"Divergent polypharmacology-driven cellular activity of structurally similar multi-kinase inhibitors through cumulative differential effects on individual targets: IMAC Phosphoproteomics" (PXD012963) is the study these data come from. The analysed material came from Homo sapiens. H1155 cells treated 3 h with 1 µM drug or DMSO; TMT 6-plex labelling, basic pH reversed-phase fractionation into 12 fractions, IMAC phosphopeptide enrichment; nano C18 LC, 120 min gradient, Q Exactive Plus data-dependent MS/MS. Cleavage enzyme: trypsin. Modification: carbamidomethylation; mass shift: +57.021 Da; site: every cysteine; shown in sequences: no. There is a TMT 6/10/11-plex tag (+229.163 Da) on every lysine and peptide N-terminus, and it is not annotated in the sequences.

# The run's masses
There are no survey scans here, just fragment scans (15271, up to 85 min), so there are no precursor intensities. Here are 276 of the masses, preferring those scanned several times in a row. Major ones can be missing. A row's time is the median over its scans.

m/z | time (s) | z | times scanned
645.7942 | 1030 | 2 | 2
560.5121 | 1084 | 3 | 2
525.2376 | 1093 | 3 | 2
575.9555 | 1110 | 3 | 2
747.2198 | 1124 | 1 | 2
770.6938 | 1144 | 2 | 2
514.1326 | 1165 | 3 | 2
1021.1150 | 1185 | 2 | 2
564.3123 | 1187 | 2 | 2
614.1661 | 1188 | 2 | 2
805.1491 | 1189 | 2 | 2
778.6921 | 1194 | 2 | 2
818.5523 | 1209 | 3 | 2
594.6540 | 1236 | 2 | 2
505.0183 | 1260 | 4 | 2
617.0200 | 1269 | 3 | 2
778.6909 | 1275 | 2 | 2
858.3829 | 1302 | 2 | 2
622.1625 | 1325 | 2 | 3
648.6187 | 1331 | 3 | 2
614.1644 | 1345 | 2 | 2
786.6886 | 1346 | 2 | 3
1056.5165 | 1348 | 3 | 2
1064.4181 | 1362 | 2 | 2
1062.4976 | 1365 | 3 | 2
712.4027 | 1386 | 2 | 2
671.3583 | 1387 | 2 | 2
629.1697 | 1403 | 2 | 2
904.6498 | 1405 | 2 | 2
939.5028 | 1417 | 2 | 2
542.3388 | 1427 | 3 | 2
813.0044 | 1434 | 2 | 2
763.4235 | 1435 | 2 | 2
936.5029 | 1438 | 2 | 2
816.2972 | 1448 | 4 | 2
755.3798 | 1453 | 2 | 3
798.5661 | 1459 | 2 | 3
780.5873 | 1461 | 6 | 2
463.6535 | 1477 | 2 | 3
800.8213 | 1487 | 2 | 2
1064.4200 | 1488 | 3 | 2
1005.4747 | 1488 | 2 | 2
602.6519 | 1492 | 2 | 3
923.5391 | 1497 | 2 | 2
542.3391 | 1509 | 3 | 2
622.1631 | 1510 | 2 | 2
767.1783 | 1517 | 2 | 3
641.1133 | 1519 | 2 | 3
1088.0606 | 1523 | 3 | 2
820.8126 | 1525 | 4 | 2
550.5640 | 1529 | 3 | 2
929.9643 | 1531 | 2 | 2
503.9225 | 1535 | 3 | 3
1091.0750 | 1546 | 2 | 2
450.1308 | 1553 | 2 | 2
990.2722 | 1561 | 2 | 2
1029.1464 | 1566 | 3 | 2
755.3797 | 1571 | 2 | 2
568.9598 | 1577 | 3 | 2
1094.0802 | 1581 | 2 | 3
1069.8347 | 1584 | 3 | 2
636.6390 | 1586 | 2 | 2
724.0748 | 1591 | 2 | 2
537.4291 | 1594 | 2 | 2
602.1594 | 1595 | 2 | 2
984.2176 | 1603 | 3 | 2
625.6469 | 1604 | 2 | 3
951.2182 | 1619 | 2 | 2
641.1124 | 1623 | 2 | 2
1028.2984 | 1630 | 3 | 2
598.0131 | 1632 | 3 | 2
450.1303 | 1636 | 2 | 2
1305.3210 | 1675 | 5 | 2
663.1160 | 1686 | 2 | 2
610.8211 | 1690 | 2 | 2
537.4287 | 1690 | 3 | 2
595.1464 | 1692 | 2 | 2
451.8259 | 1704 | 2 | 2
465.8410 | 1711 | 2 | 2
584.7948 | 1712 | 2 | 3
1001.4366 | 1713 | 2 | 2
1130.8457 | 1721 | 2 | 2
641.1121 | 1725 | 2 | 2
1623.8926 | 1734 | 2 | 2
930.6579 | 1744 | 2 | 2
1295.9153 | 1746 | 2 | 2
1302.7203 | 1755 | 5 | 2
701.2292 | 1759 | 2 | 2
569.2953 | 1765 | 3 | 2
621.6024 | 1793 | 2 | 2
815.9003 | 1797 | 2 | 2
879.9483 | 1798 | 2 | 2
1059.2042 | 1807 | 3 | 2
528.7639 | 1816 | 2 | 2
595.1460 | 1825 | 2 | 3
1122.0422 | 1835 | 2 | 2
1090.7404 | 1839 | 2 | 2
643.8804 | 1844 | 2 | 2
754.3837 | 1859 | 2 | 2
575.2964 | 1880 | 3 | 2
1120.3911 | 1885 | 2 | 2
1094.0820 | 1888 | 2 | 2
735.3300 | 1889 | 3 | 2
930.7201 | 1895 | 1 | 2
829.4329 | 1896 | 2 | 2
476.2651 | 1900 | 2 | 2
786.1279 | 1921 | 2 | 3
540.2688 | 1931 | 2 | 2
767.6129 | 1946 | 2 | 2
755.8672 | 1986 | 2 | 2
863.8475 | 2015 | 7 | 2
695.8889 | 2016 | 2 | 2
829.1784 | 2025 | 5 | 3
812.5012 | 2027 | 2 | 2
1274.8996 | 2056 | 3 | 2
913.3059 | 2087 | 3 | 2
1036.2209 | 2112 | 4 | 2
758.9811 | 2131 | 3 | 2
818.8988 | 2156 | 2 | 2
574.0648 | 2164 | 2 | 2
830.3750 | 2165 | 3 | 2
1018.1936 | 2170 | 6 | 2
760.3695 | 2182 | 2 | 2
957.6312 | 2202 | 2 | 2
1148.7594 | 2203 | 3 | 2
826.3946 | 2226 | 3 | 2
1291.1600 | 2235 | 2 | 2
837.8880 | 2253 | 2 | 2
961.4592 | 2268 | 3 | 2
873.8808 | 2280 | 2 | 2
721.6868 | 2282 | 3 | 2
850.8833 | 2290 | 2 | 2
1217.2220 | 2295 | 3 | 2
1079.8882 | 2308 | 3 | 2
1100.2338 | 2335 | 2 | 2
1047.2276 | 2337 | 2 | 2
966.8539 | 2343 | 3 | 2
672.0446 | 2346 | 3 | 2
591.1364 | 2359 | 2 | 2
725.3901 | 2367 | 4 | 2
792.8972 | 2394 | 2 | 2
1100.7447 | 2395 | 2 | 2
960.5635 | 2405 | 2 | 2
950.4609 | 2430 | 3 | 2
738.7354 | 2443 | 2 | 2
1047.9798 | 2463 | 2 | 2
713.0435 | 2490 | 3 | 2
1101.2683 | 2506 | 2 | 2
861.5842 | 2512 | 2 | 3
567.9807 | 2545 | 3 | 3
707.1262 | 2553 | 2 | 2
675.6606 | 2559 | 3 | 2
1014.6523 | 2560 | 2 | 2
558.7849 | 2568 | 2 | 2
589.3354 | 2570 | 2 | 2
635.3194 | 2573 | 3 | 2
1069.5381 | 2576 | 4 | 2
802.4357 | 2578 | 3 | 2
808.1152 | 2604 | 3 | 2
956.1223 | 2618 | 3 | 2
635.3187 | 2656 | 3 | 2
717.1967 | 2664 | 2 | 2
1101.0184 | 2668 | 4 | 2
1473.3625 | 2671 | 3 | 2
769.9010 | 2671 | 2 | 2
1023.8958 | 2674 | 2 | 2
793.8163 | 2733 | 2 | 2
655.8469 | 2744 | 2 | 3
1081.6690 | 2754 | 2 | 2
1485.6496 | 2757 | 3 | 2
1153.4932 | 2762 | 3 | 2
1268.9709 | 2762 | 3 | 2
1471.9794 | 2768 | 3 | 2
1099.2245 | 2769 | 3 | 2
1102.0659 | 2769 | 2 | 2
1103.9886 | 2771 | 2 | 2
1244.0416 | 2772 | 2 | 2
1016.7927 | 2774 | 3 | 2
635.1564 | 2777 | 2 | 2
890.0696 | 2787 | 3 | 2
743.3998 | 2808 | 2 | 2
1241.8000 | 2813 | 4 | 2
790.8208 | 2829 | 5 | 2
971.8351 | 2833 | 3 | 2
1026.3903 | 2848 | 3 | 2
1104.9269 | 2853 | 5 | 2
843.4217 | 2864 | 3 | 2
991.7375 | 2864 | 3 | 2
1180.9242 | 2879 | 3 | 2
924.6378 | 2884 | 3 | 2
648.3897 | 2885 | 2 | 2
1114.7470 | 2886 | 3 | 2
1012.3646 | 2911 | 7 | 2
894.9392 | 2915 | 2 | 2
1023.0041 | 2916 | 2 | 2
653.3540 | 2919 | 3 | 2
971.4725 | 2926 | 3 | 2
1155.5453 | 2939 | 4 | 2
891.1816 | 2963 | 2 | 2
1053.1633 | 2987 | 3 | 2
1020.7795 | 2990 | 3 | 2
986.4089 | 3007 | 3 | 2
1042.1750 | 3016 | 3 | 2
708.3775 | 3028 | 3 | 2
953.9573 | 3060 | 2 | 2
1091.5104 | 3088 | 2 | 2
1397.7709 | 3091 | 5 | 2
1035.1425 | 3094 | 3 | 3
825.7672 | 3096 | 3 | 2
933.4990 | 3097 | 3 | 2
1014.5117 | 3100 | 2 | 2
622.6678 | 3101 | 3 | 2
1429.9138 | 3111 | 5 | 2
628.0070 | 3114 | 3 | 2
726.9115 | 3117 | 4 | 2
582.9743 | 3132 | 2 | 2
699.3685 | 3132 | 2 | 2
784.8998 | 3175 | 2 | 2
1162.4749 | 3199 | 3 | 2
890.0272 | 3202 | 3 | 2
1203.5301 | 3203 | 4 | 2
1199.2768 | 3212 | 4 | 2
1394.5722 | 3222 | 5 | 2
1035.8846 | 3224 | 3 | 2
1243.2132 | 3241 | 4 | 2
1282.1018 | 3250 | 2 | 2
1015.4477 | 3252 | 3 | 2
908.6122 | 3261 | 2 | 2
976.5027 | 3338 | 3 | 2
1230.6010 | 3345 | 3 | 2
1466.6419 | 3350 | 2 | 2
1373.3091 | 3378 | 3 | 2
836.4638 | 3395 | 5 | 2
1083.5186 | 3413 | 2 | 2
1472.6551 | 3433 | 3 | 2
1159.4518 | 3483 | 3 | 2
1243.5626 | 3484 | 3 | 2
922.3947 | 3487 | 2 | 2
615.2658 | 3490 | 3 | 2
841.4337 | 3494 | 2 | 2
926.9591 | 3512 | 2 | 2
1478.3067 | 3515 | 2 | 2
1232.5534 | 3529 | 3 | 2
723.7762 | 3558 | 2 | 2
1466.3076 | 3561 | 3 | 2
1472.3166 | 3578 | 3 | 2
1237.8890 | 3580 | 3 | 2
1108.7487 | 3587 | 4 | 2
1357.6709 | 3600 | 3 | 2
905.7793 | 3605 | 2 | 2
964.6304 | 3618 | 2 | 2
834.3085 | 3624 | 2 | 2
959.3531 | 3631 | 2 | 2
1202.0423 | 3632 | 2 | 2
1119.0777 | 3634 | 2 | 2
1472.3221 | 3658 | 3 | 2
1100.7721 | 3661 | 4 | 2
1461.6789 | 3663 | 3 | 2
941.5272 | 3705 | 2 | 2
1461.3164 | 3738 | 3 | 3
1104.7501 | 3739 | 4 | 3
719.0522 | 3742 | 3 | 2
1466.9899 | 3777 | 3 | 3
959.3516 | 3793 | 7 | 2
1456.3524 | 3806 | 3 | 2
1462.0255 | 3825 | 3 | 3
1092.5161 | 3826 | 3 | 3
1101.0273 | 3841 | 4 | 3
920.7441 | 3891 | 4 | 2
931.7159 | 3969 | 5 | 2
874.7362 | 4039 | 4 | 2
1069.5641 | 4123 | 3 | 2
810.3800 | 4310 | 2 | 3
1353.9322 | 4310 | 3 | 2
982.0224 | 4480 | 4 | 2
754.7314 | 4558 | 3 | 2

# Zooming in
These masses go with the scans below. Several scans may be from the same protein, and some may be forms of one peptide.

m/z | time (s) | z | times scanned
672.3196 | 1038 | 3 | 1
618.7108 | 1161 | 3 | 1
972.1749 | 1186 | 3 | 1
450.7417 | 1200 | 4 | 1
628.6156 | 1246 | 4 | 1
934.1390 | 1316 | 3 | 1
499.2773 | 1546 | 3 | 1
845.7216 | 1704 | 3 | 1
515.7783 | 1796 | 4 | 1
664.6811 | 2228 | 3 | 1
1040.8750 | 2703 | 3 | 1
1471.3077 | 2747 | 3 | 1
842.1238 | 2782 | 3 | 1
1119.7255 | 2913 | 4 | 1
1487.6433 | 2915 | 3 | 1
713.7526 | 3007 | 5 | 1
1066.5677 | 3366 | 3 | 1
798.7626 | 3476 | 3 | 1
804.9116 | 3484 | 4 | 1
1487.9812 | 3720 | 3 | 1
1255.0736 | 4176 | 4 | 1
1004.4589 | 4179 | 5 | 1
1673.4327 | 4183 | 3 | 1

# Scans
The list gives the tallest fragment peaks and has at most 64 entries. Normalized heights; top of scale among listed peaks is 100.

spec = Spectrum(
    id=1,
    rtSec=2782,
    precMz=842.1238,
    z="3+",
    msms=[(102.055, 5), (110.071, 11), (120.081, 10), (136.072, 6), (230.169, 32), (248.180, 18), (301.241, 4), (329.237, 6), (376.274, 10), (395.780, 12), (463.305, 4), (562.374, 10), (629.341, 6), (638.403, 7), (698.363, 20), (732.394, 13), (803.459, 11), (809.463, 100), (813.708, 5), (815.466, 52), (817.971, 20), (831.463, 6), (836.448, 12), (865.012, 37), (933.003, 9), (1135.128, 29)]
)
Ion assignments:
* 376.27 = y1 +K
* 463.31 = y2 +S
* 562.37 = y3 +V
* 638.40 = y7^2
* 865.01 = y11^2
* 329.24 = b1 +V
* 629.34 = b4 +GNE
* 698.36 = b5-H3PO4
* 933.00 = b13-H3PO4^2
* 301.24 = a1
* 809.46 = prec-H3PO4^3
* 836.45 = prec-NH3^3
* 102.06 = immonium E
* 230.17 = whole tag
Peptide candidates:
- VGNES[Phospho]PVQELKQDVSK	0.90
From: WD repeat-containing protein 44 (WDR44, Q5JSH3)

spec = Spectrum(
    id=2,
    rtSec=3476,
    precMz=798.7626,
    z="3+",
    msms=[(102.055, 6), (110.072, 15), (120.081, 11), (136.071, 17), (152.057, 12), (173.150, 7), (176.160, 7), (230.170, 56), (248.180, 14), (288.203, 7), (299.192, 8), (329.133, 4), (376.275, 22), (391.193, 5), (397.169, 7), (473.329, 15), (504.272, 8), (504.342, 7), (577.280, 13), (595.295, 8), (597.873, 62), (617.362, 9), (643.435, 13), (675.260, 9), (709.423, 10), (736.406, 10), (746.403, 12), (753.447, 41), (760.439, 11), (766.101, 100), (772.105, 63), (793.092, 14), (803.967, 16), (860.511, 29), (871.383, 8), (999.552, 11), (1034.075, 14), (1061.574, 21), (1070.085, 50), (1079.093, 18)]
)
Ion assignments:
* 376.28 = y1 +K
* 504.34 = y2 +Q
* 597.87 = y5^2 +KFW
* 753.45 = y8^2 +PVD
* 803.97 = y9^2 +T
* 860.51 = y10^2 +L
* 999.55 = y12^2 +YD
* 397.17 = b1 +S[Phospho]
* 675.26 = b3 +YD
* 577.28 = b3-H3PO4
* 871.38 = b5-H2O
* 766.10 = prec-H3PO4^3
* 793.09 = prec-NH3^3
* 120.08 = immonium F
* 230.17 = whole tag
Peptide candidates:
- S[Phospho]YDLTPVDKFWQK	0.99
From: Sec1 family domain-containing protein 1 (SCFD1, Q8WVM8)

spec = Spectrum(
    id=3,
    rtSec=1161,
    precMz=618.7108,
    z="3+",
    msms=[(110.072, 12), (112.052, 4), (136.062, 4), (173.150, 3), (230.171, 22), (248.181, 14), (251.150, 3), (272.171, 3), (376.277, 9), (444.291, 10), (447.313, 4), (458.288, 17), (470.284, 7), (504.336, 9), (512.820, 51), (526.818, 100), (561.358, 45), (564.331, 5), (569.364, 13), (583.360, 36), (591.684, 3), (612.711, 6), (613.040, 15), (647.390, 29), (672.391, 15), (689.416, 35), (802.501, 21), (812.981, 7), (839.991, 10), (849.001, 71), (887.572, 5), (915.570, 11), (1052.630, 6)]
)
Ion assignments:
* 376.28 = y1 +K
* 447.31 = y2 +A
* 504.34 = y3 +G
* 561.36 = y4 +G
* 689.42 = y5 +Q
* 802.50 = y6 +L
* 470.28 = y7^2 +H
* 915.57 = b5
* 458.29 = b5^2
* 1052.63 = b6 +H
* 526.82 = b6^2
* 583.36 = b7^2 +L
* 647.39 = b8^2 +Q
* 672.39 = y5-NH3
* 887.57 = a5
* 612.71 = prec-H2O^3
* 613.04 = prec-NH3^3
* 251.15 = internal HL
* 110.07 = immonium H
* 230.17 = whole tag
Peptide candidates:
- EKAGAHLQGGAK	0.99
From: Glyceraldehyde-3-phosphate dehydrogenase (GAPDH, P04406)

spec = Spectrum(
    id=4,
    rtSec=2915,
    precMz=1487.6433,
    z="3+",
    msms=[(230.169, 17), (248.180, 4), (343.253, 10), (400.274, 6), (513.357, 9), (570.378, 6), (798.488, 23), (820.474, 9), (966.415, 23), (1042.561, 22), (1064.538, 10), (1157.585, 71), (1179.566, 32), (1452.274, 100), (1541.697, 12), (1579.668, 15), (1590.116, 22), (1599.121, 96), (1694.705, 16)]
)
Ion assignments:
* 966.42 = y8
* 343.25 = b1 +L
* 400.27 = b2 +G
* 513.36 = b3 +L
* 570.38 = b4 +G
* 798.49 = b6 +ID
* 1042.56 = b8 +ED
* 1157.59 = b9 +D
* 230.17 = whole tag
Peptide candidates:
- LGLGIDEDDPTADDTS[Phospho]AAVTEEMPPLEGDDDTSRMEEVD as its M+1 isotope	0.25
- LGLGIDEDDPTADDT[Phospho]SAAVTEEMPPLEGDDDTSRMEEVD as its M+1 isotope	0.10
- LGLGIDEDDPTADDTSAAVT[Phospho]EEMPPLEGDDDTSRMEEVD as its M+1 isotope	0.10
- LGLGIDEDDPT[Phospho]ADDTSAAVTEEMPPLEGDDDTSRMEEVD as its M+1 isotope	0.10
- none of these	0.45
Too few site-determining ions to place the modification firmly.
From: Heat shock protein HSP 90-alpha (HSP90AA1, P07900), if the peptide is right

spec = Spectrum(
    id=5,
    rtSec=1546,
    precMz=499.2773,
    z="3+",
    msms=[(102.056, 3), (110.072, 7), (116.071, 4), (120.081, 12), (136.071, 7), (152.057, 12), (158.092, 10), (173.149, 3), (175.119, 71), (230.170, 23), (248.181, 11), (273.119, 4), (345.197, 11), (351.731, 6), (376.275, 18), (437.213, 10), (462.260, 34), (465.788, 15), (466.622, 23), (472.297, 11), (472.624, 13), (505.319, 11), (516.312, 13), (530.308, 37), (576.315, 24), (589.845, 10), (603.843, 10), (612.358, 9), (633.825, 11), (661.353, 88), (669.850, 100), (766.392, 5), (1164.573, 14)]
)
Ion assignments:
* 175.12 = y1 +R
* 437.21 = y3 +FD
* 462.26 = y5^2 +KE
* 576.32 = y7^2 +LD
* 345.20 = b1 +D
* 465.79 = b4^2 +LDK
* 530.31 = b5^2 +E
* 603.84 = b6^2 +F
* 661.35 = b7^2 +D
* 158.09 = y1-NH3
* 273.12 = y2-NH3
* 102.06 = immonium E
* 120.08 = immonium F
* 230.17 = whole tag
Peptide candidates:
- DLDKEFDR	0.99
From: Probable helicase senataxin (SETX, Q7Z333)

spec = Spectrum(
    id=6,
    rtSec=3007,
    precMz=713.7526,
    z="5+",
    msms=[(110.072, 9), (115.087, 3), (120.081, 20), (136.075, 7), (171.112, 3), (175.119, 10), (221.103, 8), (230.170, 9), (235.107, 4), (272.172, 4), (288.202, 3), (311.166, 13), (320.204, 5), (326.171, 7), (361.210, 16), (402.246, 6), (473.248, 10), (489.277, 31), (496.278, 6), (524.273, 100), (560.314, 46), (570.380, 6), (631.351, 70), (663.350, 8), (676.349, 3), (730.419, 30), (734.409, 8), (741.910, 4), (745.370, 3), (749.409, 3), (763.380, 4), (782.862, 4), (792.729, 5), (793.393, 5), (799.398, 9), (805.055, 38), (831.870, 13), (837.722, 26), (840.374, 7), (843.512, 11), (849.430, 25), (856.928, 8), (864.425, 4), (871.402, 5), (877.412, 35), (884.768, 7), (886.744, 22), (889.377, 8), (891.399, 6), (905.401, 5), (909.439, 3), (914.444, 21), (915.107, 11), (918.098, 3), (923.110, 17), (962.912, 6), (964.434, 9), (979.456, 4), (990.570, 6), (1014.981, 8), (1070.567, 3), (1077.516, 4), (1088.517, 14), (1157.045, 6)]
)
Ion assignments:
* 175.12 = y1 +R
* 288.20 = y2 +L
* 402.25 = y3 +N
* 489.28 = y4 +S
* 560.31 = y5 +A
* 631.35 = y6 +A
* 730.42 = y7 +V
* 990.57 = y9 +FI
* 361.21 = b1 +M
* 524.27 = b2 +Y
* 734.41 = b4 +PI
* 849.43 = b5 +D
* 741.91 = b8^2 +FEK
* 856.93 = b10^2 +DD
* 914.44 = b11^2 +D
* 1014.98 = b13^2 +SN
* 1088.52 = b14^2 +F
* 1157.05 = b15^2 +H
* 496.28 = a2
* 171.11 = internal VA
* 326.17 = internal PID
* 110.07 = immonium H
* 120.08 = immonium F
* 136.08 = immonium Y
* 230.17 = whole tag
Peptide candidates:
- MYPIDFEKDDDSNFHM[Oxidation]DFIVAASNLR	0.99
From: Ubiquitin-like modifier-activating enzyme 1 (UBA1, P22314)

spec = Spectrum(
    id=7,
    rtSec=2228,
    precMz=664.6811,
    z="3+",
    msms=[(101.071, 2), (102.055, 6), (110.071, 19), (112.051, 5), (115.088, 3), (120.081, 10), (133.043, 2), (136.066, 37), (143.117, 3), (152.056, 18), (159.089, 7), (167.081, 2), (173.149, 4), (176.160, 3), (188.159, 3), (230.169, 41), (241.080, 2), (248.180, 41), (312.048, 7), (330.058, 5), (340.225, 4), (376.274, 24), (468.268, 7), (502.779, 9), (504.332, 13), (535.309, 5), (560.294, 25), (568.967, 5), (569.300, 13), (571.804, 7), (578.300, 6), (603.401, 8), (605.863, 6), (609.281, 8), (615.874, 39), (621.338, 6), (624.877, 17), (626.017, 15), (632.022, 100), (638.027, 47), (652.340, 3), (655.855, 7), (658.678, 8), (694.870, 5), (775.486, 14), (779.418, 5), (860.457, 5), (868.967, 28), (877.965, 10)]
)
Ion assignments:
* 376.27 = y1 +K
* 504.33 = y2 +Q
* 603.40 = y3 +V
* 775.49 = y5 +TA
* 535.31 = b3 +ASF
* 468.27 = b6^2 +LMR
* 609.28 = b8^2 +S[Phospho]D
* 502.78 = b7-H3PO4^2
* 560.29 = b8-H3PO4^2
* 632.02 = prec-H3PO4^3
* 658.68 = prec-H2O^3
* 101.07 = immonium Q
* 120.08 = immonium F
* 230.17 = whole tag
Peptide candidates:
- ASFLMRS[Phospho]DTAVQK	0.99
From: GRB2-associated-binding protein 2 (GAB2, Q9UQC2)

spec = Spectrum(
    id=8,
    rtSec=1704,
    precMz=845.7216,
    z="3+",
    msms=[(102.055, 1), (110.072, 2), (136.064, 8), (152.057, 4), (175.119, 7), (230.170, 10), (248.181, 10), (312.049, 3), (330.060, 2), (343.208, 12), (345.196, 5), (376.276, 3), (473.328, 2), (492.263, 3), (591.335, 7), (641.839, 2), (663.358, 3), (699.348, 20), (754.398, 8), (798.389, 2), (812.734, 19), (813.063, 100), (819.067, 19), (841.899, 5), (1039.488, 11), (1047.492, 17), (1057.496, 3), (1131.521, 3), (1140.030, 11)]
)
Ion assignments:
* 175.12 = y1 +R
* 343.21 = y3 +PA
* 345.20 = b1 +D
* 492.26 = b2 +F
* 591.34 = b3 +V
* 754.40 = b4 +Y
* 641.84 = b9^2
* 699.35 = b10^2 +D
* 1039.49 = y12-H3PO4
* 841.90 = y18-H3PO4^2
* 1047.49 = b19-H3PO4^2
* 812.73 = prec-H3PO4^3
* 230.17 = whole tag
* 813.06 = prec-H3PO4^3 M+1
Peptide candidates:
- DFVYPSSTRDPSASNGGGS[Phospho]PAR as its M+1 isotope	0.80
- DFVYPSSTRDPSAS[Phospho]NGGGSPAR as its M+1 isotope	0.05
- none of these	0.15
Too few site-determining ions to place the modification firmly.
From: Vinexin (SORBS3, O60504)

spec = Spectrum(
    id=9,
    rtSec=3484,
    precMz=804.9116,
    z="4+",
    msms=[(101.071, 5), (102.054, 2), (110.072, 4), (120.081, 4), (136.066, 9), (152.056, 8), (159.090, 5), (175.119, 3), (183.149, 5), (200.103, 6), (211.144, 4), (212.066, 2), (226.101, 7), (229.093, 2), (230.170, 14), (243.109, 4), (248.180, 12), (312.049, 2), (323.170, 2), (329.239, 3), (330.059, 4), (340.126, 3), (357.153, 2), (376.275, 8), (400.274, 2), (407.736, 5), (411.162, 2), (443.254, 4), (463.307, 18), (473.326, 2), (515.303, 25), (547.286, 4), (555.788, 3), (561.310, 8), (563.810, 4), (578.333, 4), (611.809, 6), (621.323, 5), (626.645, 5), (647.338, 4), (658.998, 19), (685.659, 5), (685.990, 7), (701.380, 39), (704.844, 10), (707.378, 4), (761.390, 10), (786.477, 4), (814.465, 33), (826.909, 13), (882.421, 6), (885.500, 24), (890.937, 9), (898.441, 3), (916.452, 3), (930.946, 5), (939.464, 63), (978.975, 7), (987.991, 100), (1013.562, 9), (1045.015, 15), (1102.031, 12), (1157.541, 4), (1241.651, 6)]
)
Ion assignments:
* 376.28 = y1 +K
* 463.31 = y2 +S
* 578.33 = y3 +D
* 707.38 = y4 +E
* 547.29 = y7^2 +RTE
* 611.81 = y8^2 +E
* 704.84 = y9^2 +W
* 761.39 = y10^2 +L
* 826.91 = y11^2 +M
* 890.94 = y12^2 +Q
* 939.46 = y13^2 +P
* 626.65 = y13^3
* 987.99 = y14^2 +P
* 659.00 = y14^3
* 1045.02 = y15^2 +N
* 1102.03 = y16^2 +N
* 329.24 = b1 +V
* 400.27 = b2 +A
* 515.30 = b3 +D
* 701.38 = b4 +W
* 814.47 = b5 +L
* 885.50 = b6 +A
* 1013.56 = b7 +Q
* 1241.65 = b9 +NN
* 561.31 = y3-NH3
* 882.42 = y12-NH3^2
* 930.95 = y13-NH3^2
* 978.98 = y14-H2O^2
* 1157.54 = y17-NH3^2
* 200.10 = internal AQ
* 229.09 = internal NN
* 243.11 = internal QN
* 323.17 = internal PPQ
* 357.15 = internal QNN
* 101.07 = immonium Q
* 102.05 = immonium E
* 159.09 = immonium W
* 230.17 = whole tag
Peptide candidates:
- VADWLAQNNPPQMLWERTEEDSK as its M+1 isotope	0.99
From: Centrosomal protein of 170 kDa (CEP170, Q5SW79)

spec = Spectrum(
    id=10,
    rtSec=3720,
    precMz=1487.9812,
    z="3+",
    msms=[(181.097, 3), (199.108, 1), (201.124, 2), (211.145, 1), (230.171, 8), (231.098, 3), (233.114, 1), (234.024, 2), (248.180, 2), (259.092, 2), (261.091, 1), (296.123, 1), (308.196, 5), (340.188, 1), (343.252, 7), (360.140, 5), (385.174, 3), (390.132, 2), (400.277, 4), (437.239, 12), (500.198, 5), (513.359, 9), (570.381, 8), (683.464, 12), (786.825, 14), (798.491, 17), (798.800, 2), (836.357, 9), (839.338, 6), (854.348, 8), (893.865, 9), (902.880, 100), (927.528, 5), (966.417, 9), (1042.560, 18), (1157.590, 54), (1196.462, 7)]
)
Ion assignments:
* 233.11 = y2 +VD
* 966.42 = y8
* 1196.46 = y10 +DD
* 854.35 = y15^2
* 902.88 = y16^2 +P
* 343.25 = b1 +L
* 400.28 = b2 +G
* 513.36 = b3 +L
* 570.38 = b4 +G
* 683.46 = b5 +I
* 798.49 = b6 +D
* 927.53 = b7 +E
* 1042.56 = b8 +D
* 1157.59 = b9 +D
* 893.87 = y16-H2O^2
* 181.10 = internal PT-H2O
* 199.11 = internal PT
* 201.12 = internal VT
* 211.15 = internal PL
* 231.10 = internal TE
* 259.09 = internal EE
* 261.09 = internal EM
* 308.20 = internal PPL
* 340.19 = internal PLE
* 360.14 = internal TEE
* 385.17 = internal DPTA
* 390.13 = internal EEM
* 437.24 = internal PPLE
* 500.20 = internal PTADD
* 230.17 = whole tag
Peptide candidates:
- LGLGIDEDDPTADDTS[Phospho]AAVTEEMPPLEGDDDTSRMEEVD as its M+2 isotope	0.40
- LGLGIDEDDPTADDT[Phospho]SAAVTEEMPPLEGDDDTSRMEEVD as its M+2 isotope	0.15
- LGLGIDEDDPTADDTSAAVT[Phospho]EEMPPLEGDDDTSRMEEVD as its M+2 isotope	0.15
- LGLGIDEDDPT[Phospho]ADDTSAAVTEEMPPLEGDDDTSRMEEVD as its M+2 isotope	0.15
Too few site-determining ions to place the modification firmly.
From: Heat shock protein HSP 90-alpha (HSP90AA1, P07900)

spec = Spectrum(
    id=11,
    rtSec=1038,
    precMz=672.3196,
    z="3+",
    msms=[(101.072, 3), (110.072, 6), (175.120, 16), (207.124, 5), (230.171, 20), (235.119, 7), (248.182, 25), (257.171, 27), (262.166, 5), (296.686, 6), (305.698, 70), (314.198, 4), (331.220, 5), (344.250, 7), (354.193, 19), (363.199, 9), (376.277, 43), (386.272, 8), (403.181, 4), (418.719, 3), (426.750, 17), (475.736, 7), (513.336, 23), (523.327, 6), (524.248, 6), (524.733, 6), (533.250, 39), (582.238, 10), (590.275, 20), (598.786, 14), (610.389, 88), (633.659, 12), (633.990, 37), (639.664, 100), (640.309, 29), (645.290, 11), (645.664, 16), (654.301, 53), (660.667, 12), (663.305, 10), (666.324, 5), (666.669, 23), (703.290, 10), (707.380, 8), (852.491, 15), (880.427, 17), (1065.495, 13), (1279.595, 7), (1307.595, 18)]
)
Ion assignments:
* 376.28 = y1 +K
* 513.34 = y2 +H
* 257.17 = y2^2
* 610.39 = y3 +P
* 305.70 = y3^2
* 852.49 = y6 +GGQ
* 426.75 = y6^2
* 386.27 = b1 +R
* 523.33 = b2 +H
* 262.17 = b2^2
* 403.18 = b4^2 +S[Phospho]D
* 582.24 = b7^2 +END
* 703.29 = b10^2 +GGQ
* 707.38 = b4-H3PO4
* 354.19 = b4-H3PO4^2
* 418.72 = b5-H3PO4^2
* 475.74 = b6-H3PO4^2
* 1065.50 = b7-H3PO4
* 533.25 = b7-H3PO4^2
* 590.28 = b9-H3PO4^2
* 1307.60 = b10-H3PO4
* 654.30 = b10-H3PO4^2
* 639.66 = prec-H3PO4^3
* 666.32 = prec-H2O^3
* 207.12 = internal PH-CO
* 235.12 = internal PH
* 101.07 = immonium Q
* 110.07 = immonium H
* 230.17 = whole tag
Peptide candidates:
- RHS[Phospho]DENDGGQPHK	0.99
From: Nuclear cap-binding protein subunit 1 (NCBP1, Q09161)

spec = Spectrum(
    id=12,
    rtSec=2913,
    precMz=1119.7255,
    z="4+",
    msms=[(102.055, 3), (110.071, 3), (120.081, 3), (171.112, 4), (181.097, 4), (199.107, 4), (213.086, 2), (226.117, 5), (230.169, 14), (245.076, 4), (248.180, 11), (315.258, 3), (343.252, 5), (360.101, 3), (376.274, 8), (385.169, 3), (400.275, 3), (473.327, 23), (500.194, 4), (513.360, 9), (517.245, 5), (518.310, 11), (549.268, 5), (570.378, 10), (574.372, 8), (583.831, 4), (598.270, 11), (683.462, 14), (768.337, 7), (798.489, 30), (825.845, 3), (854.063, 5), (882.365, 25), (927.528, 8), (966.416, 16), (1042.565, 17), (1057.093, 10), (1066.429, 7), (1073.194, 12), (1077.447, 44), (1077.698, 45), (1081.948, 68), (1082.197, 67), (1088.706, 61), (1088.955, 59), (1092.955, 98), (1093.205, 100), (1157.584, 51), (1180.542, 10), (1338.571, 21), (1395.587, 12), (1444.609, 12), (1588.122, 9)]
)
Ion assignments:
* 966.42 = y8
* 343.25 = b1 +L
* 400.28 = b2 +G
* 513.36 = b3 +L
* 570.38 = b4 +G
* 683.46 = b5 +I
* 798.49 = b6 +D
* 927.53 = b7 +E
* 1042.57 = b8 +D
* 1157.58 = b9 +D
* 315.26 = a1
* 102.06 = immonium E
* 230.17 = whole tag
Peptide candidates:
- LGLGIDEDDPTADDTS[Phospho]AAVTEEM[Oxidation]PPLEGDDDTSRMEEVD	0.35
- LGLGIDEDDPT[Phospho]ADDTSAAVTEEM[Oxidation]PPLEGDDDTSRMEEVD	0.15
- LGLGIDEDDPTADDTSAAVT[Phospho]EEM[Oxidation]PPLEGDDDTSRMEEVD	0.15
- LGLGIDEDDPTADDT[Phospho]SAAVTEEM[Oxidation]PPLEGDDDTSRMEEVD	0.15
- none of these	0.20
Too few site-determining ions to place the modification firmly.
From: Heat shock protein HSP 90-alpha (HSP90AA1, P07900), if the peptide is right

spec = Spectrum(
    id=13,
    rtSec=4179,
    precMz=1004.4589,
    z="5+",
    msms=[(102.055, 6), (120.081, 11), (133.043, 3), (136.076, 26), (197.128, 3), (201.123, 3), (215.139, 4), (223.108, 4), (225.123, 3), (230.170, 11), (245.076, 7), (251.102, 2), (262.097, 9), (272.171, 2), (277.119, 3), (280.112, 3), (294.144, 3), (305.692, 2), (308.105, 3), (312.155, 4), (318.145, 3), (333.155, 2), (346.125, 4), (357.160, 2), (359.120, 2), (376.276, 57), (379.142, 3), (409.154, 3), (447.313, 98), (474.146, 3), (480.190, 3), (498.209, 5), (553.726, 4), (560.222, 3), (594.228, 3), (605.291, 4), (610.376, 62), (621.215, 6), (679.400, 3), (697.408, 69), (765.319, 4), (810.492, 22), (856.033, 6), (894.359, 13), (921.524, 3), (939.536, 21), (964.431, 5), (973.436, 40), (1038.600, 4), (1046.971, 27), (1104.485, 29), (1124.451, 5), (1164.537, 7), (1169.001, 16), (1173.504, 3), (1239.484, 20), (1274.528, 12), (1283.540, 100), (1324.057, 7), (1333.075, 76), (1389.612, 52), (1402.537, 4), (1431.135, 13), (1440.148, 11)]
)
Ion assignments:
* 376.28 = y1 +K
* 447.31 = y2 +A
* 610.38 = y3 +Y
* 305.69 = y3^2
* 697.41 = y4 +S
* 810.49 = y5 +L
* 939.54 = y6 +E
* 1038.60 = y7 +V
* 605.29 = b3 +TCN
* 765.32 = b4 +C
* 894.36 = b5 +E
* 1124.45 = b7 +TE
* 1239.48 = b8 +D
* 1402.54 = b9 +Y
* 973.44 = b12^2 +GEK
* 1046.97 = b13^2 +F
* 1104.49 = b14^2 +D
* 1169.00 = b15^2 +E
* 1283.54 = b17^2 +ND
* 1333.08 = b18^2 +V
* 1389.61 = b19^2 +I
* 1440.15 = b20^2 +T
* 679.40 = y4-H2O
* 921.52 = y6-H2O
* 964.43 = b12-H2O^2
* 1274.53 = b17-H2O^2
* 1324.06 = b18-H2O^2
* 1431.14 = b20-H2O^2
* 197.13 = internal IT-H2O
* 201.12 = internal LS
* 215.14 = internal IT
* 223.11 = internal SY-CO
* 245.08 = internal ED
* 251.10 = internal SY
* 277.12 = internal FE
* 280.11 = internal CF-CO
* 308.11 = internal CF
* 333.16 = internal FAN
* 346.13 = internal TED
* 359.12 = internal DEN
* 379.14 = internal CFA
* 409.15 = internal TCF
* 474.15 = internal DEND
* 480.19 = internal TCFA
* 102.06 = immonium E
* 120.08 = immonium F
* 133.04 = immonium C(cam)
* 136.08 = immonium Y
* 230.17 = whole tag
Peptide candidates:
- TCNCETEDYGEKFDENDVITCFANFESDEVELSYAK as its M+2 isotope	0.80
- TCNCETEDYGEKFDENDVITCFAN[Deamidated]FESDEVELSYAK as its M+1 isotope	0.15
A deamidated peptide is hard to tell from a heavier isotope of the unmodified one.
From: Heterogeneous nuclear ribonucleoprotein U (HNRNPU, Q00839)

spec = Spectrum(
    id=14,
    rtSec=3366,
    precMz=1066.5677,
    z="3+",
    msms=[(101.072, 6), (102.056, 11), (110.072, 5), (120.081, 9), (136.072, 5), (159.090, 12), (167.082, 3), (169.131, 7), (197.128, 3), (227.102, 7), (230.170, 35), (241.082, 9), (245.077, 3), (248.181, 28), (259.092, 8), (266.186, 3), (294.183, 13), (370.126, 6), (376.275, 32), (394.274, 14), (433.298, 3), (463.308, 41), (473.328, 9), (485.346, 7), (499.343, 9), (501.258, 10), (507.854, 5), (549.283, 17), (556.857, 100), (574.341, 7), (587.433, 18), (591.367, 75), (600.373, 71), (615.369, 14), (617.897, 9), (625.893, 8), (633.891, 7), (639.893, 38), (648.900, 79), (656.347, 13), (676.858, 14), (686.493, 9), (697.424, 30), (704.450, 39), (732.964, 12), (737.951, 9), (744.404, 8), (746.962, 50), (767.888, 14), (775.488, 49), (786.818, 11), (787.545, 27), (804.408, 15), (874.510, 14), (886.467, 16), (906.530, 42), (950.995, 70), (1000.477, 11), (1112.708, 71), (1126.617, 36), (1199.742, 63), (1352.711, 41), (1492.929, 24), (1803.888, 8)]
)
Ion assignments:
* 376.28 = y1 +K
* 463.31 = y2 +S
* 591.37 = y3 +Q
* 704.45 = y4 +L
* 775.49 = y5 +A
* 906.53 = y6 +M
* 1126.62 = y8 +GY
* 1352.71 = y10 +PE
* 676.86 = y10^2
* 587.43 = b1 +K
* 686.49 = b2 +V
* 787.55 = b3 +T
* 394.27 = b3^2
* 499.34 = b5^2 +PI
* 1112.71 = b6 +D
* 556.86 = b6^2
* 1199.74 = b7 +S
* 600.37 = b7^2
* 648.90 = b8^2 +P
* 697.42 = b9^2 +P
* 746.96 = b10^2 +V
* 574.34 = y3-NH3
* 804.41 = y12-H3PO4^2
* 951.00 = y15-H3PO4^2
* 639.89 = b8-H2O^2
* 737.95 = b10-H2O^2
* 874.51 = b12-H3PO4^2
* 197.13 = internal PV
* 227.10 = internal PE
* 294.18 = internal PPV
* 101.07 = immonium Q
* 102.06 = immonium E
* 159.09 = immonium W
* 230.17 = whole tag
Peptide candidates:
- KVTPIDSPPVWS[Phospho]PEGYMALQSK	0.99
From: Protein PRRC2B (PRRC2B, Q5JSZ5)

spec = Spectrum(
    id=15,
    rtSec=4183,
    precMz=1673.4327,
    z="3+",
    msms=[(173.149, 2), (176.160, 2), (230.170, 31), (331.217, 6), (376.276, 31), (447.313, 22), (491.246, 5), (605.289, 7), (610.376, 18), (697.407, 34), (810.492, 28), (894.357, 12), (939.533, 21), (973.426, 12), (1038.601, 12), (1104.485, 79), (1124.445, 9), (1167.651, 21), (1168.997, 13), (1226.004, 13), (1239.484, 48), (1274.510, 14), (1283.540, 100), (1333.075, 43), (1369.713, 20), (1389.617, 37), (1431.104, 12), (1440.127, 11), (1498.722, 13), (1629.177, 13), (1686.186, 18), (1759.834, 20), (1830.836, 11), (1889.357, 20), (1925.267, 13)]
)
Ion assignments:
* 376.28 = y1 +K
* 447.31 = y2 +A
* 610.38 = y3 +Y
* 697.41 = y4 +S
* 810.49 = y5 +L
* 939.53 = y6 +E
* 1038.60 = y7 +V
* 1167.65 = y8 +E
* 1369.71 = y10 +SD
* 1498.72 = y11 +E
* 1759.83 = y13 +NF
* 331.22 = b1 +T
* 491.25 = b2 +C
* 605.29 = b3 +N
* 894.36 = b5 +CE
* 1124.45 = b7 +TE
* 1239.48 = b8 +D
* 973.43 = b12^2
* 1104.49 = b14^2 +FD
* 1169.00 = b15^2 +E
* 1283.54 = b17^2 +ND
* 1333.08 = b18^2 +V
* 1389.62 = b19^2 +I
* 1440.13 = b20^2 +T
* 230.17 = whole tag
Peptide candidates:
- TCNCETEDYGEKFDENDVITCFANFESDEVELSYAK as its M+2 isotope	0.90
- TCNCETEDYGEKFDENDVITCFAN[Deamidated]FESDEVELSYAK as its M+1 isotope	0.05
A deamidated peptide is hard to tell from a heavier isotope of the unmodified one.
From: Heterogeneous nuclear ribonucleoprotein U (HNRNPU, Q00839)

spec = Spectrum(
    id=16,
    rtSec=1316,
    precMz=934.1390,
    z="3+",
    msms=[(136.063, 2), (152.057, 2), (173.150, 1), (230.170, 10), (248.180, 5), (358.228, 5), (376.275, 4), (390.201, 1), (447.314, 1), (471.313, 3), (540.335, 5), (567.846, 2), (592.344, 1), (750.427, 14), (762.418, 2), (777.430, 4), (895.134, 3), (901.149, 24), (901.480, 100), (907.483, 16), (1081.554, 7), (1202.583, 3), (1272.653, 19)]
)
Ion assignments:
* 376.28 = y1 +K
* 592.34 = y3 +SE
* 777.43 = y6 +GGA
* 567.85 = y7^2 +K
* 750.43 = y10^2 +TTY
* 1081.55 = y17^2
* 358.23 = b1 +Q
* 471.31 = b2 +L
* 540.34 = b3-H3PO4
* 1202.58 = b10-H3PO4
* 901.15 = prec-H3PO4^3
* 230.17 = whole tag
* 901.48 = prec-H3PO4^3 M+1
Peptide candidates:
- QLS[Phospho]GQSTSSDTTYKGGASEK as its M+1 isotope	0.75
- none of these	0.25
From: Transcription factor 20 (TCF20, Q9UGU0), if the peptide is right

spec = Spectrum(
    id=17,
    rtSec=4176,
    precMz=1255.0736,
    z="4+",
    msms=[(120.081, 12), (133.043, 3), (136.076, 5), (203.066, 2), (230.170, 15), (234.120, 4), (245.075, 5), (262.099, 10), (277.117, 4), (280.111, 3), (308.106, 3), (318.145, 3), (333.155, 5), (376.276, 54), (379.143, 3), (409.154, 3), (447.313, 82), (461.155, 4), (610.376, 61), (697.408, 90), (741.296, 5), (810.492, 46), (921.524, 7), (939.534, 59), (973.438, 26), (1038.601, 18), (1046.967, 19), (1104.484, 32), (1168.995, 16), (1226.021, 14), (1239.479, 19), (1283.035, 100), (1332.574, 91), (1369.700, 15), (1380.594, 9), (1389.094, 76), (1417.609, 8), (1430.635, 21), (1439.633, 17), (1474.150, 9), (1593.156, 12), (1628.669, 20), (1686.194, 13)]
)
Ion assignments:
* 376.28 = y1 +K
* 447.31 = y2 +A
* 610.38 = y3 +Y
* 697.41 = y4 +S
* 810.49 = y5 +L
* 939.53 = y6 +E
* 1038.60 = y7 +V
* 1369.70 = y10 +SDE
* 1239.48 = b8
* 973.44 = b12^2
* 1046.97 = b13^2 +F
* 1104.48 = b14^2 +D
* 1169.00 = b15^2 +E
* 1226.02 = b16^2 +N
* 921.52 = y6-H2O
* 203.07 = internal SD
* 245.08 = internal ED
* 277.12 = internal FE
* 280.11 = internal CF-CO
* 308.11 = internal CF
* 333.16 = internal FAN
* 379.14 = internal CFA
* 409.15 = internal TCF
* 461.16 = internal ESDE
* 120.08 = immonium F
* 133.04 = immonium C(cam)
* 136.08 = immonium Y
* 230.17 = whole tag
Peptide candidates:
- TCNCETEDYGEKFDENDVITCFANFESDEVELSYAK as its M+1 isotope	0.75
- TCNCETEDYGEKFDENDVITCFAN[Deamidated]FESDEVELSYAK	0.10
- none of these	0.15
A deamidated peptide is hard to tell from a heavier isotope of the unmodified one.
From: Heterogeneous nuclear ribonucleoprotein U (HNRNPU, Q00839)

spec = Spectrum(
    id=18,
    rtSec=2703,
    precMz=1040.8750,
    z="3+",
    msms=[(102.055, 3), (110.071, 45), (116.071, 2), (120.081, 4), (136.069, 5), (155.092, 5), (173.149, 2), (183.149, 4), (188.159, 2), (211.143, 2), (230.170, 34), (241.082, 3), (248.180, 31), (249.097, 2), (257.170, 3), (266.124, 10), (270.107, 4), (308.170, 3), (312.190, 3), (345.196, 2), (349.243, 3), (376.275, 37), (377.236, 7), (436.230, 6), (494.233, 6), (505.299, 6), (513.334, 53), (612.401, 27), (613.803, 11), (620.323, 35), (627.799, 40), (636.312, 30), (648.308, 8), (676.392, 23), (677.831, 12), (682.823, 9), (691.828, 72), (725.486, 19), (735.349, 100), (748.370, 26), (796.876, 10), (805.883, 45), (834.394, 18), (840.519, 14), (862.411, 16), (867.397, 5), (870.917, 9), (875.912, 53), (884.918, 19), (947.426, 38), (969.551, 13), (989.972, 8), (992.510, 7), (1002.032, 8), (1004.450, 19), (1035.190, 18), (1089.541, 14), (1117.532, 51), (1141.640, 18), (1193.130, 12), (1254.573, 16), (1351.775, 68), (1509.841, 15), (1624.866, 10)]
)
Ion assignments:
* 376.28 = y1 +K
* 513.33 = y2 +H
* 257.17 = y2^2
* 612.40 = y3 +V
* 725.49 = y4 +I
* 840.52 = y5 +D
* 969.55 = y6 +E
* 1141.64 = y8 +TA
* 1351.78 = y10 +PL
* 676.39 = y10^2
* 1509.84 = y12 +GT
* 1624.87 = y13 +D
* 1002.03 = y16^2 +HQL
* 1193.13 = y20^2
* 377.24 = b1 +F
* 505.30 = b2 +Q
* 620.32 = b3 +D
* 735.35 = b4 +D
* 947.43 = b6 +PD
* 1004.45 = b7 +G
* 1117.53 = b8 +L
* 627.80 = b9^2 +H
* 691.83 = b10^2 +Q
* 748.37 = b11^2 +L
* 805.88 = b12^2 +D
* 834.39 = b13^2 +G
* 884.92 = b14^2 +T
* 682.82 = b10-H2O^2
* 796.88 = b12-H2O^2
* 875.91 = b14-H2O^2
* 349.24 = a1
* 1089.54 = a8
* 183.15 = internal PL-CO
* 211.14 = internal PL
* 266.12 = internal HQ
* 270.11 = internal PDG
* 308.17 = internal GLH
* 312.19 = internal TPL
* 436.23 = internal GLHQ
* 494.23 = internal HQLD
* 648.31 = internal PDGLHQ
* 102.06 = immonium E
* 110.07 = immonium H
* 120.08 = immonium F
* 230.17 = whole tag
Peptide candidates:
- FQDDPDGLHQLDGTPLTAEDIVHK as its M+1 isotope	0.99
From: Secretogranin-3 (SCG3, Q8WXD2)

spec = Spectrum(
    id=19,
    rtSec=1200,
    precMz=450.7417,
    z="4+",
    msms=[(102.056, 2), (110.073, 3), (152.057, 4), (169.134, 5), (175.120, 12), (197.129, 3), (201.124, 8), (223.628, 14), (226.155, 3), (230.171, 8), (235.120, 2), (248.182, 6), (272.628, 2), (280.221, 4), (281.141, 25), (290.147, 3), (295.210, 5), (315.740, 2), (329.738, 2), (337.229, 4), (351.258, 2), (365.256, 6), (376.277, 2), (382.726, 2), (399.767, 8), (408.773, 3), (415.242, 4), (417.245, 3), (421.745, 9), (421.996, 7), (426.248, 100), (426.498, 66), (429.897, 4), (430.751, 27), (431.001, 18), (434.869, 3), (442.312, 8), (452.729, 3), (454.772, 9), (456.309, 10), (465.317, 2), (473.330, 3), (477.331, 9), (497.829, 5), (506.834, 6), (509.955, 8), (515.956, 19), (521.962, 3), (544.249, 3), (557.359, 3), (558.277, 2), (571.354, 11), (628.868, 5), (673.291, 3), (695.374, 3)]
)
Ion assignments:
* 175.12 = y1 +R
* 290.15 = y2 +D
* 223.63 = y3^2 +R
* 281.14 = y4^2 +D
* 452.73 = y7^2 +LTE
* 329.74 = b2^2 +KA
* 365.26 = b3^2 +A
* 544.25 = y4-NH3
* 272.63 = y4-NH3^2
* 673.29 = y5-NH3
* 558.28 = y10-H3PO4^2
* 399.77 = b4-H3PO4^2
* 456.31 = b5-H3PO4^2
* 506.83 = b6-H3PO4^2
* 571.35 = b7-H3PO4^2
* 628.87 = b8-H3PO4^2
* 426.25 = prec-H3PO4^4
* 102.06 = immonium E
* 230.17 = whole tag
* 426.50 = prec-H3PO4^4 M+1
Peptide candidates:
- KAAS[Phospho]LTEDRDR	0.95
From: Eukaryotic translation initiation factor 4 gamma 1 (EIF4G1, Q04637)

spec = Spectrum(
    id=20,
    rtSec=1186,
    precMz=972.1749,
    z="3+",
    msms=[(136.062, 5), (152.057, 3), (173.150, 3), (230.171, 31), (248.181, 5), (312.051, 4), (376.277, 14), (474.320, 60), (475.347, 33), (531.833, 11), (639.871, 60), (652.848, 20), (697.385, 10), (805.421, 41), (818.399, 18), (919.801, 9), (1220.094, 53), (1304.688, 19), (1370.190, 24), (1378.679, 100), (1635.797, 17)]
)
Ion assignments:
* 376.28 = y1 +K
* 475.35 = y2 +V
* 474.32 = y4^2 +KD
* 531.83 = y5^2 +D
* 639.87 = y7^2 +SE
* 697.39 = y8^2 +D
* 805.42 = y10^2 +SE
* 1304.69 = b8
* 652.85 = b8^2
* 1635.80 = b11 +SED
* 818.40 = b11^2
* 1220.09 = b16^2
* 230.17 = whole tag
Peptide candidates:
- SGKNSQEDSEDSEDKDVK as its M+1 isotope	0.90
From: Nuclear ubiquitous casein and cyclin-dependent kinase substrate 1 (NUCKS1, Q9H1E3)

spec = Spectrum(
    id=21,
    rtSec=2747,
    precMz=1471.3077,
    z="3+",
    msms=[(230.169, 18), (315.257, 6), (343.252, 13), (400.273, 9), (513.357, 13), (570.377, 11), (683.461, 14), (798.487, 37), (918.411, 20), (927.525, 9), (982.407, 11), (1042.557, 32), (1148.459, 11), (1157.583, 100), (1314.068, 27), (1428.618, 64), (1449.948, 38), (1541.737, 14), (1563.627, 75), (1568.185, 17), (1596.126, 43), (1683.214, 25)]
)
Ion assignments:
* 982.41 = y8
* 343.25 = b1 +L
* 400.27 = b2 +G
* 513.36 = b3 +L
* 570.38 = b4 +G
* 683.46 = b5 +I
* 798.49 = b6 +D
* 927.53 = b7 +E
* 1042.56 = b8 +D
* 1157.58 = b9 +D
* 1541.74 = b13
* 918.41 = y8-CH4SO
* 1148.46 = y10-CH4SO
* 315.26 = a1
* 230.17 = whole tag
Peptide candidates:
- LGLGIDEDDPTADDTSAAVTEEM[Oxidation]PPLEGDDDTSRM[Oxidation]EEVD	0.90
From: Heat shock protein HSP 90-alpha (HSP90AA1, P07900)

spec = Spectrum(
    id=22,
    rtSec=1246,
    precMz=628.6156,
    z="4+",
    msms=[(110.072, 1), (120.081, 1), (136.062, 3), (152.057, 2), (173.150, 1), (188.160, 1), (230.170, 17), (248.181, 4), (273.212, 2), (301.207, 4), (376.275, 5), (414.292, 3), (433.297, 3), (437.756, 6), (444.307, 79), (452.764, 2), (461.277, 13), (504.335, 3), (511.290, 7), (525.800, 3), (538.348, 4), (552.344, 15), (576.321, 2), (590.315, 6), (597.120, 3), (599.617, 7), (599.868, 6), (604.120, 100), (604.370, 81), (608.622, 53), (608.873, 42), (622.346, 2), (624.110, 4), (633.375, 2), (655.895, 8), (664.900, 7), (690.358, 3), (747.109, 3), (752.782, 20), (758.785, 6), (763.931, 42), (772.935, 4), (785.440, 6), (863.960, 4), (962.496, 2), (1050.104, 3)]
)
Ion assignments:
* 376.28 = y1 +K
* 433.30 = y2 +G
* 444.31 = y4^2 +PK
* 301.21 = b1 +A
* 414.29 = b2 +I
* 552.34 = b7^2
* 664.90 = b9^2 +PQ
* 655.90 = b9-H2O^2
* 763.93 = b11-H3PO4^2
* 273.21 = a1
* 604.12 = prec-H3PO4^4
* 624.11 = prec-H2O^4
* 633.38 = internal STSK
* 230.17 = whole tag
* 604.37 = prec-H3PO4^4 M+1
Peptide candidates:
- AIGSTSKPQES[Phospho]PKGK	0.80
- AIGS[Phospho]TSKPQESPKGK	0.10
- AIGSTS[Phospho]KPQESPKGK	0.05
Too few site-determining ions to place the modification firmly.
From: DNA repair protein XRCC1 (XRCC1, P18887)

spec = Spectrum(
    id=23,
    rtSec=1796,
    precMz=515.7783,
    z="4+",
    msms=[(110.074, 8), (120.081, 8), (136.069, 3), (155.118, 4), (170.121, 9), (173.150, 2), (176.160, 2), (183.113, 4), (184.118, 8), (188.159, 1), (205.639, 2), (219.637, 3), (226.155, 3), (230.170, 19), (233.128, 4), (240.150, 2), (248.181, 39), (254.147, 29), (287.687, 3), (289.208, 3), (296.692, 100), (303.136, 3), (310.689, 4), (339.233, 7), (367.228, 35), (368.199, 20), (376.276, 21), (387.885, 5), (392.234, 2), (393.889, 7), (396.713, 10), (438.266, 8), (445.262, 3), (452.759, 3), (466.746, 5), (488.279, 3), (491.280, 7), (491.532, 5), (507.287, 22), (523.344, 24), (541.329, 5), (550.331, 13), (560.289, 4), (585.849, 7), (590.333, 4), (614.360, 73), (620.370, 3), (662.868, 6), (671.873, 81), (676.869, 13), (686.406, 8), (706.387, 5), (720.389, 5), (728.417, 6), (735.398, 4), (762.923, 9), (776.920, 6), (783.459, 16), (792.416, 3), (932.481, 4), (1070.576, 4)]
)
Ion assignments: no assignments
Peptide candidates: none found

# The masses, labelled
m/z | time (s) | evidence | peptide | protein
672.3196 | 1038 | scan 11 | RHS[Phospho]DENDGGQPHK | NCBP1
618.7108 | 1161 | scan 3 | EKAGAHLQGGAK | GAPDH
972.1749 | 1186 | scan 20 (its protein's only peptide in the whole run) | SGKNSQEDSEDSEDKDVK as its M+1 isotope | NUCKS1 (rests on one peptide)
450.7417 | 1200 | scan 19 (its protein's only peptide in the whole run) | KAAS[Phospho]LTEDRDR | EIF4G1 (rests on one peptide)
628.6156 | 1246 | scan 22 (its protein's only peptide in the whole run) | AIGSTSKPQES[Phospho]PKGK (site uncertain) | XRCC1 (rests on one peptide)
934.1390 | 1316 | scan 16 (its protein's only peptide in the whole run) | QLS[Phospho]GQSTSSDTTYKGGASEK as its M+1 isotope (uncertain) | TCF20, if the peptide is right (rests on one peptide)
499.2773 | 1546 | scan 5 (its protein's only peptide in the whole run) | DLDKEFDR | SETX (rests on one peptide)
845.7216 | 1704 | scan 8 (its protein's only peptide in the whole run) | DFVYPSSTRDPSASNGGGS[Phospho]PAR as its M+1 isotope (site uncertain) | SORBS3 (rests on one peptide)
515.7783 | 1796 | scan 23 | unknown | -
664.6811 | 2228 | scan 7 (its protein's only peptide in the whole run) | ASFLMRS[Phospho]DTAVQK | GAB2 (rests on one peptide)
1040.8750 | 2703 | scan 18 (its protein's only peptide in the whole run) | FQDDPDGLHQLDGTPLTAEDIVHK as its M+1 isotope | SCG3 (rests on one peptide)
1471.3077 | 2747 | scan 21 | LGLGIDEDDPTADDTSAAVTEEM[Oxidation]PPLEGDDDTSRM[Oxidation]EEVD | HSP90AA1
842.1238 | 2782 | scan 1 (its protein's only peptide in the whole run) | VGNES[Phospho]PVQELKQDVSK | WDR44 (rests on one peptide)
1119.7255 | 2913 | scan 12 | LGLGIDEDDPTADDTS[Phospho]AAVTEEM[Oxidation]PPLEGDDDTSRMEEVD (only a guess) | HSP90AA1, if the peptide is right
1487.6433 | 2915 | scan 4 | LGLGIDEDDPTADDTS[Phospho]AAVTEEMPPLEGDDDTSRMEEVD as its M+1 isotope (only a guess) | HSP90AA1, if the peptide is right
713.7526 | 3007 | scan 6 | MYPIDFEKDDDSNFHM[Oxidation]DFIVAASNLR | UBA1
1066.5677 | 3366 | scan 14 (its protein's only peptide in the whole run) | KVTPIDSPPVWS[Phospho]PEGYMALQSK | PRRC2B (rests on one peptide)
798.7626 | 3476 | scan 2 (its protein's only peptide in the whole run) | S[Phospho]YDLTPVDKFWQK | SCFD1 (rests on one peptide)
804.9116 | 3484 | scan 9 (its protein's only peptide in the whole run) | VADWLAQNNPPQMLWERTEEDSK as its M+1 isotope | CEP170 (rests on one peptide)
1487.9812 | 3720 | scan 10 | LGLGIDEDDPTADDTS[Phospho]AAVTEEMPPLEGDDDTSRMEEVD as its M+2 isotope (site uncertain) | HSP90AA1
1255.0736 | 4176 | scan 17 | TCNCETEDYGEKFDENDVITCFANFESDEVELSYAK as its M+1 isotope (uncertain) | HNRNPU
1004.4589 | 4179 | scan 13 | TCNCETEDYGEKFDENDVITCFANFESDEVELSYAK as its M+2 isotope (uncertain) | HNRNPU
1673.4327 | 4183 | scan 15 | TCNCETEDYGEKFDENDVITCFANFESDEVELSYAK as its M+2 isotope | HNRNPU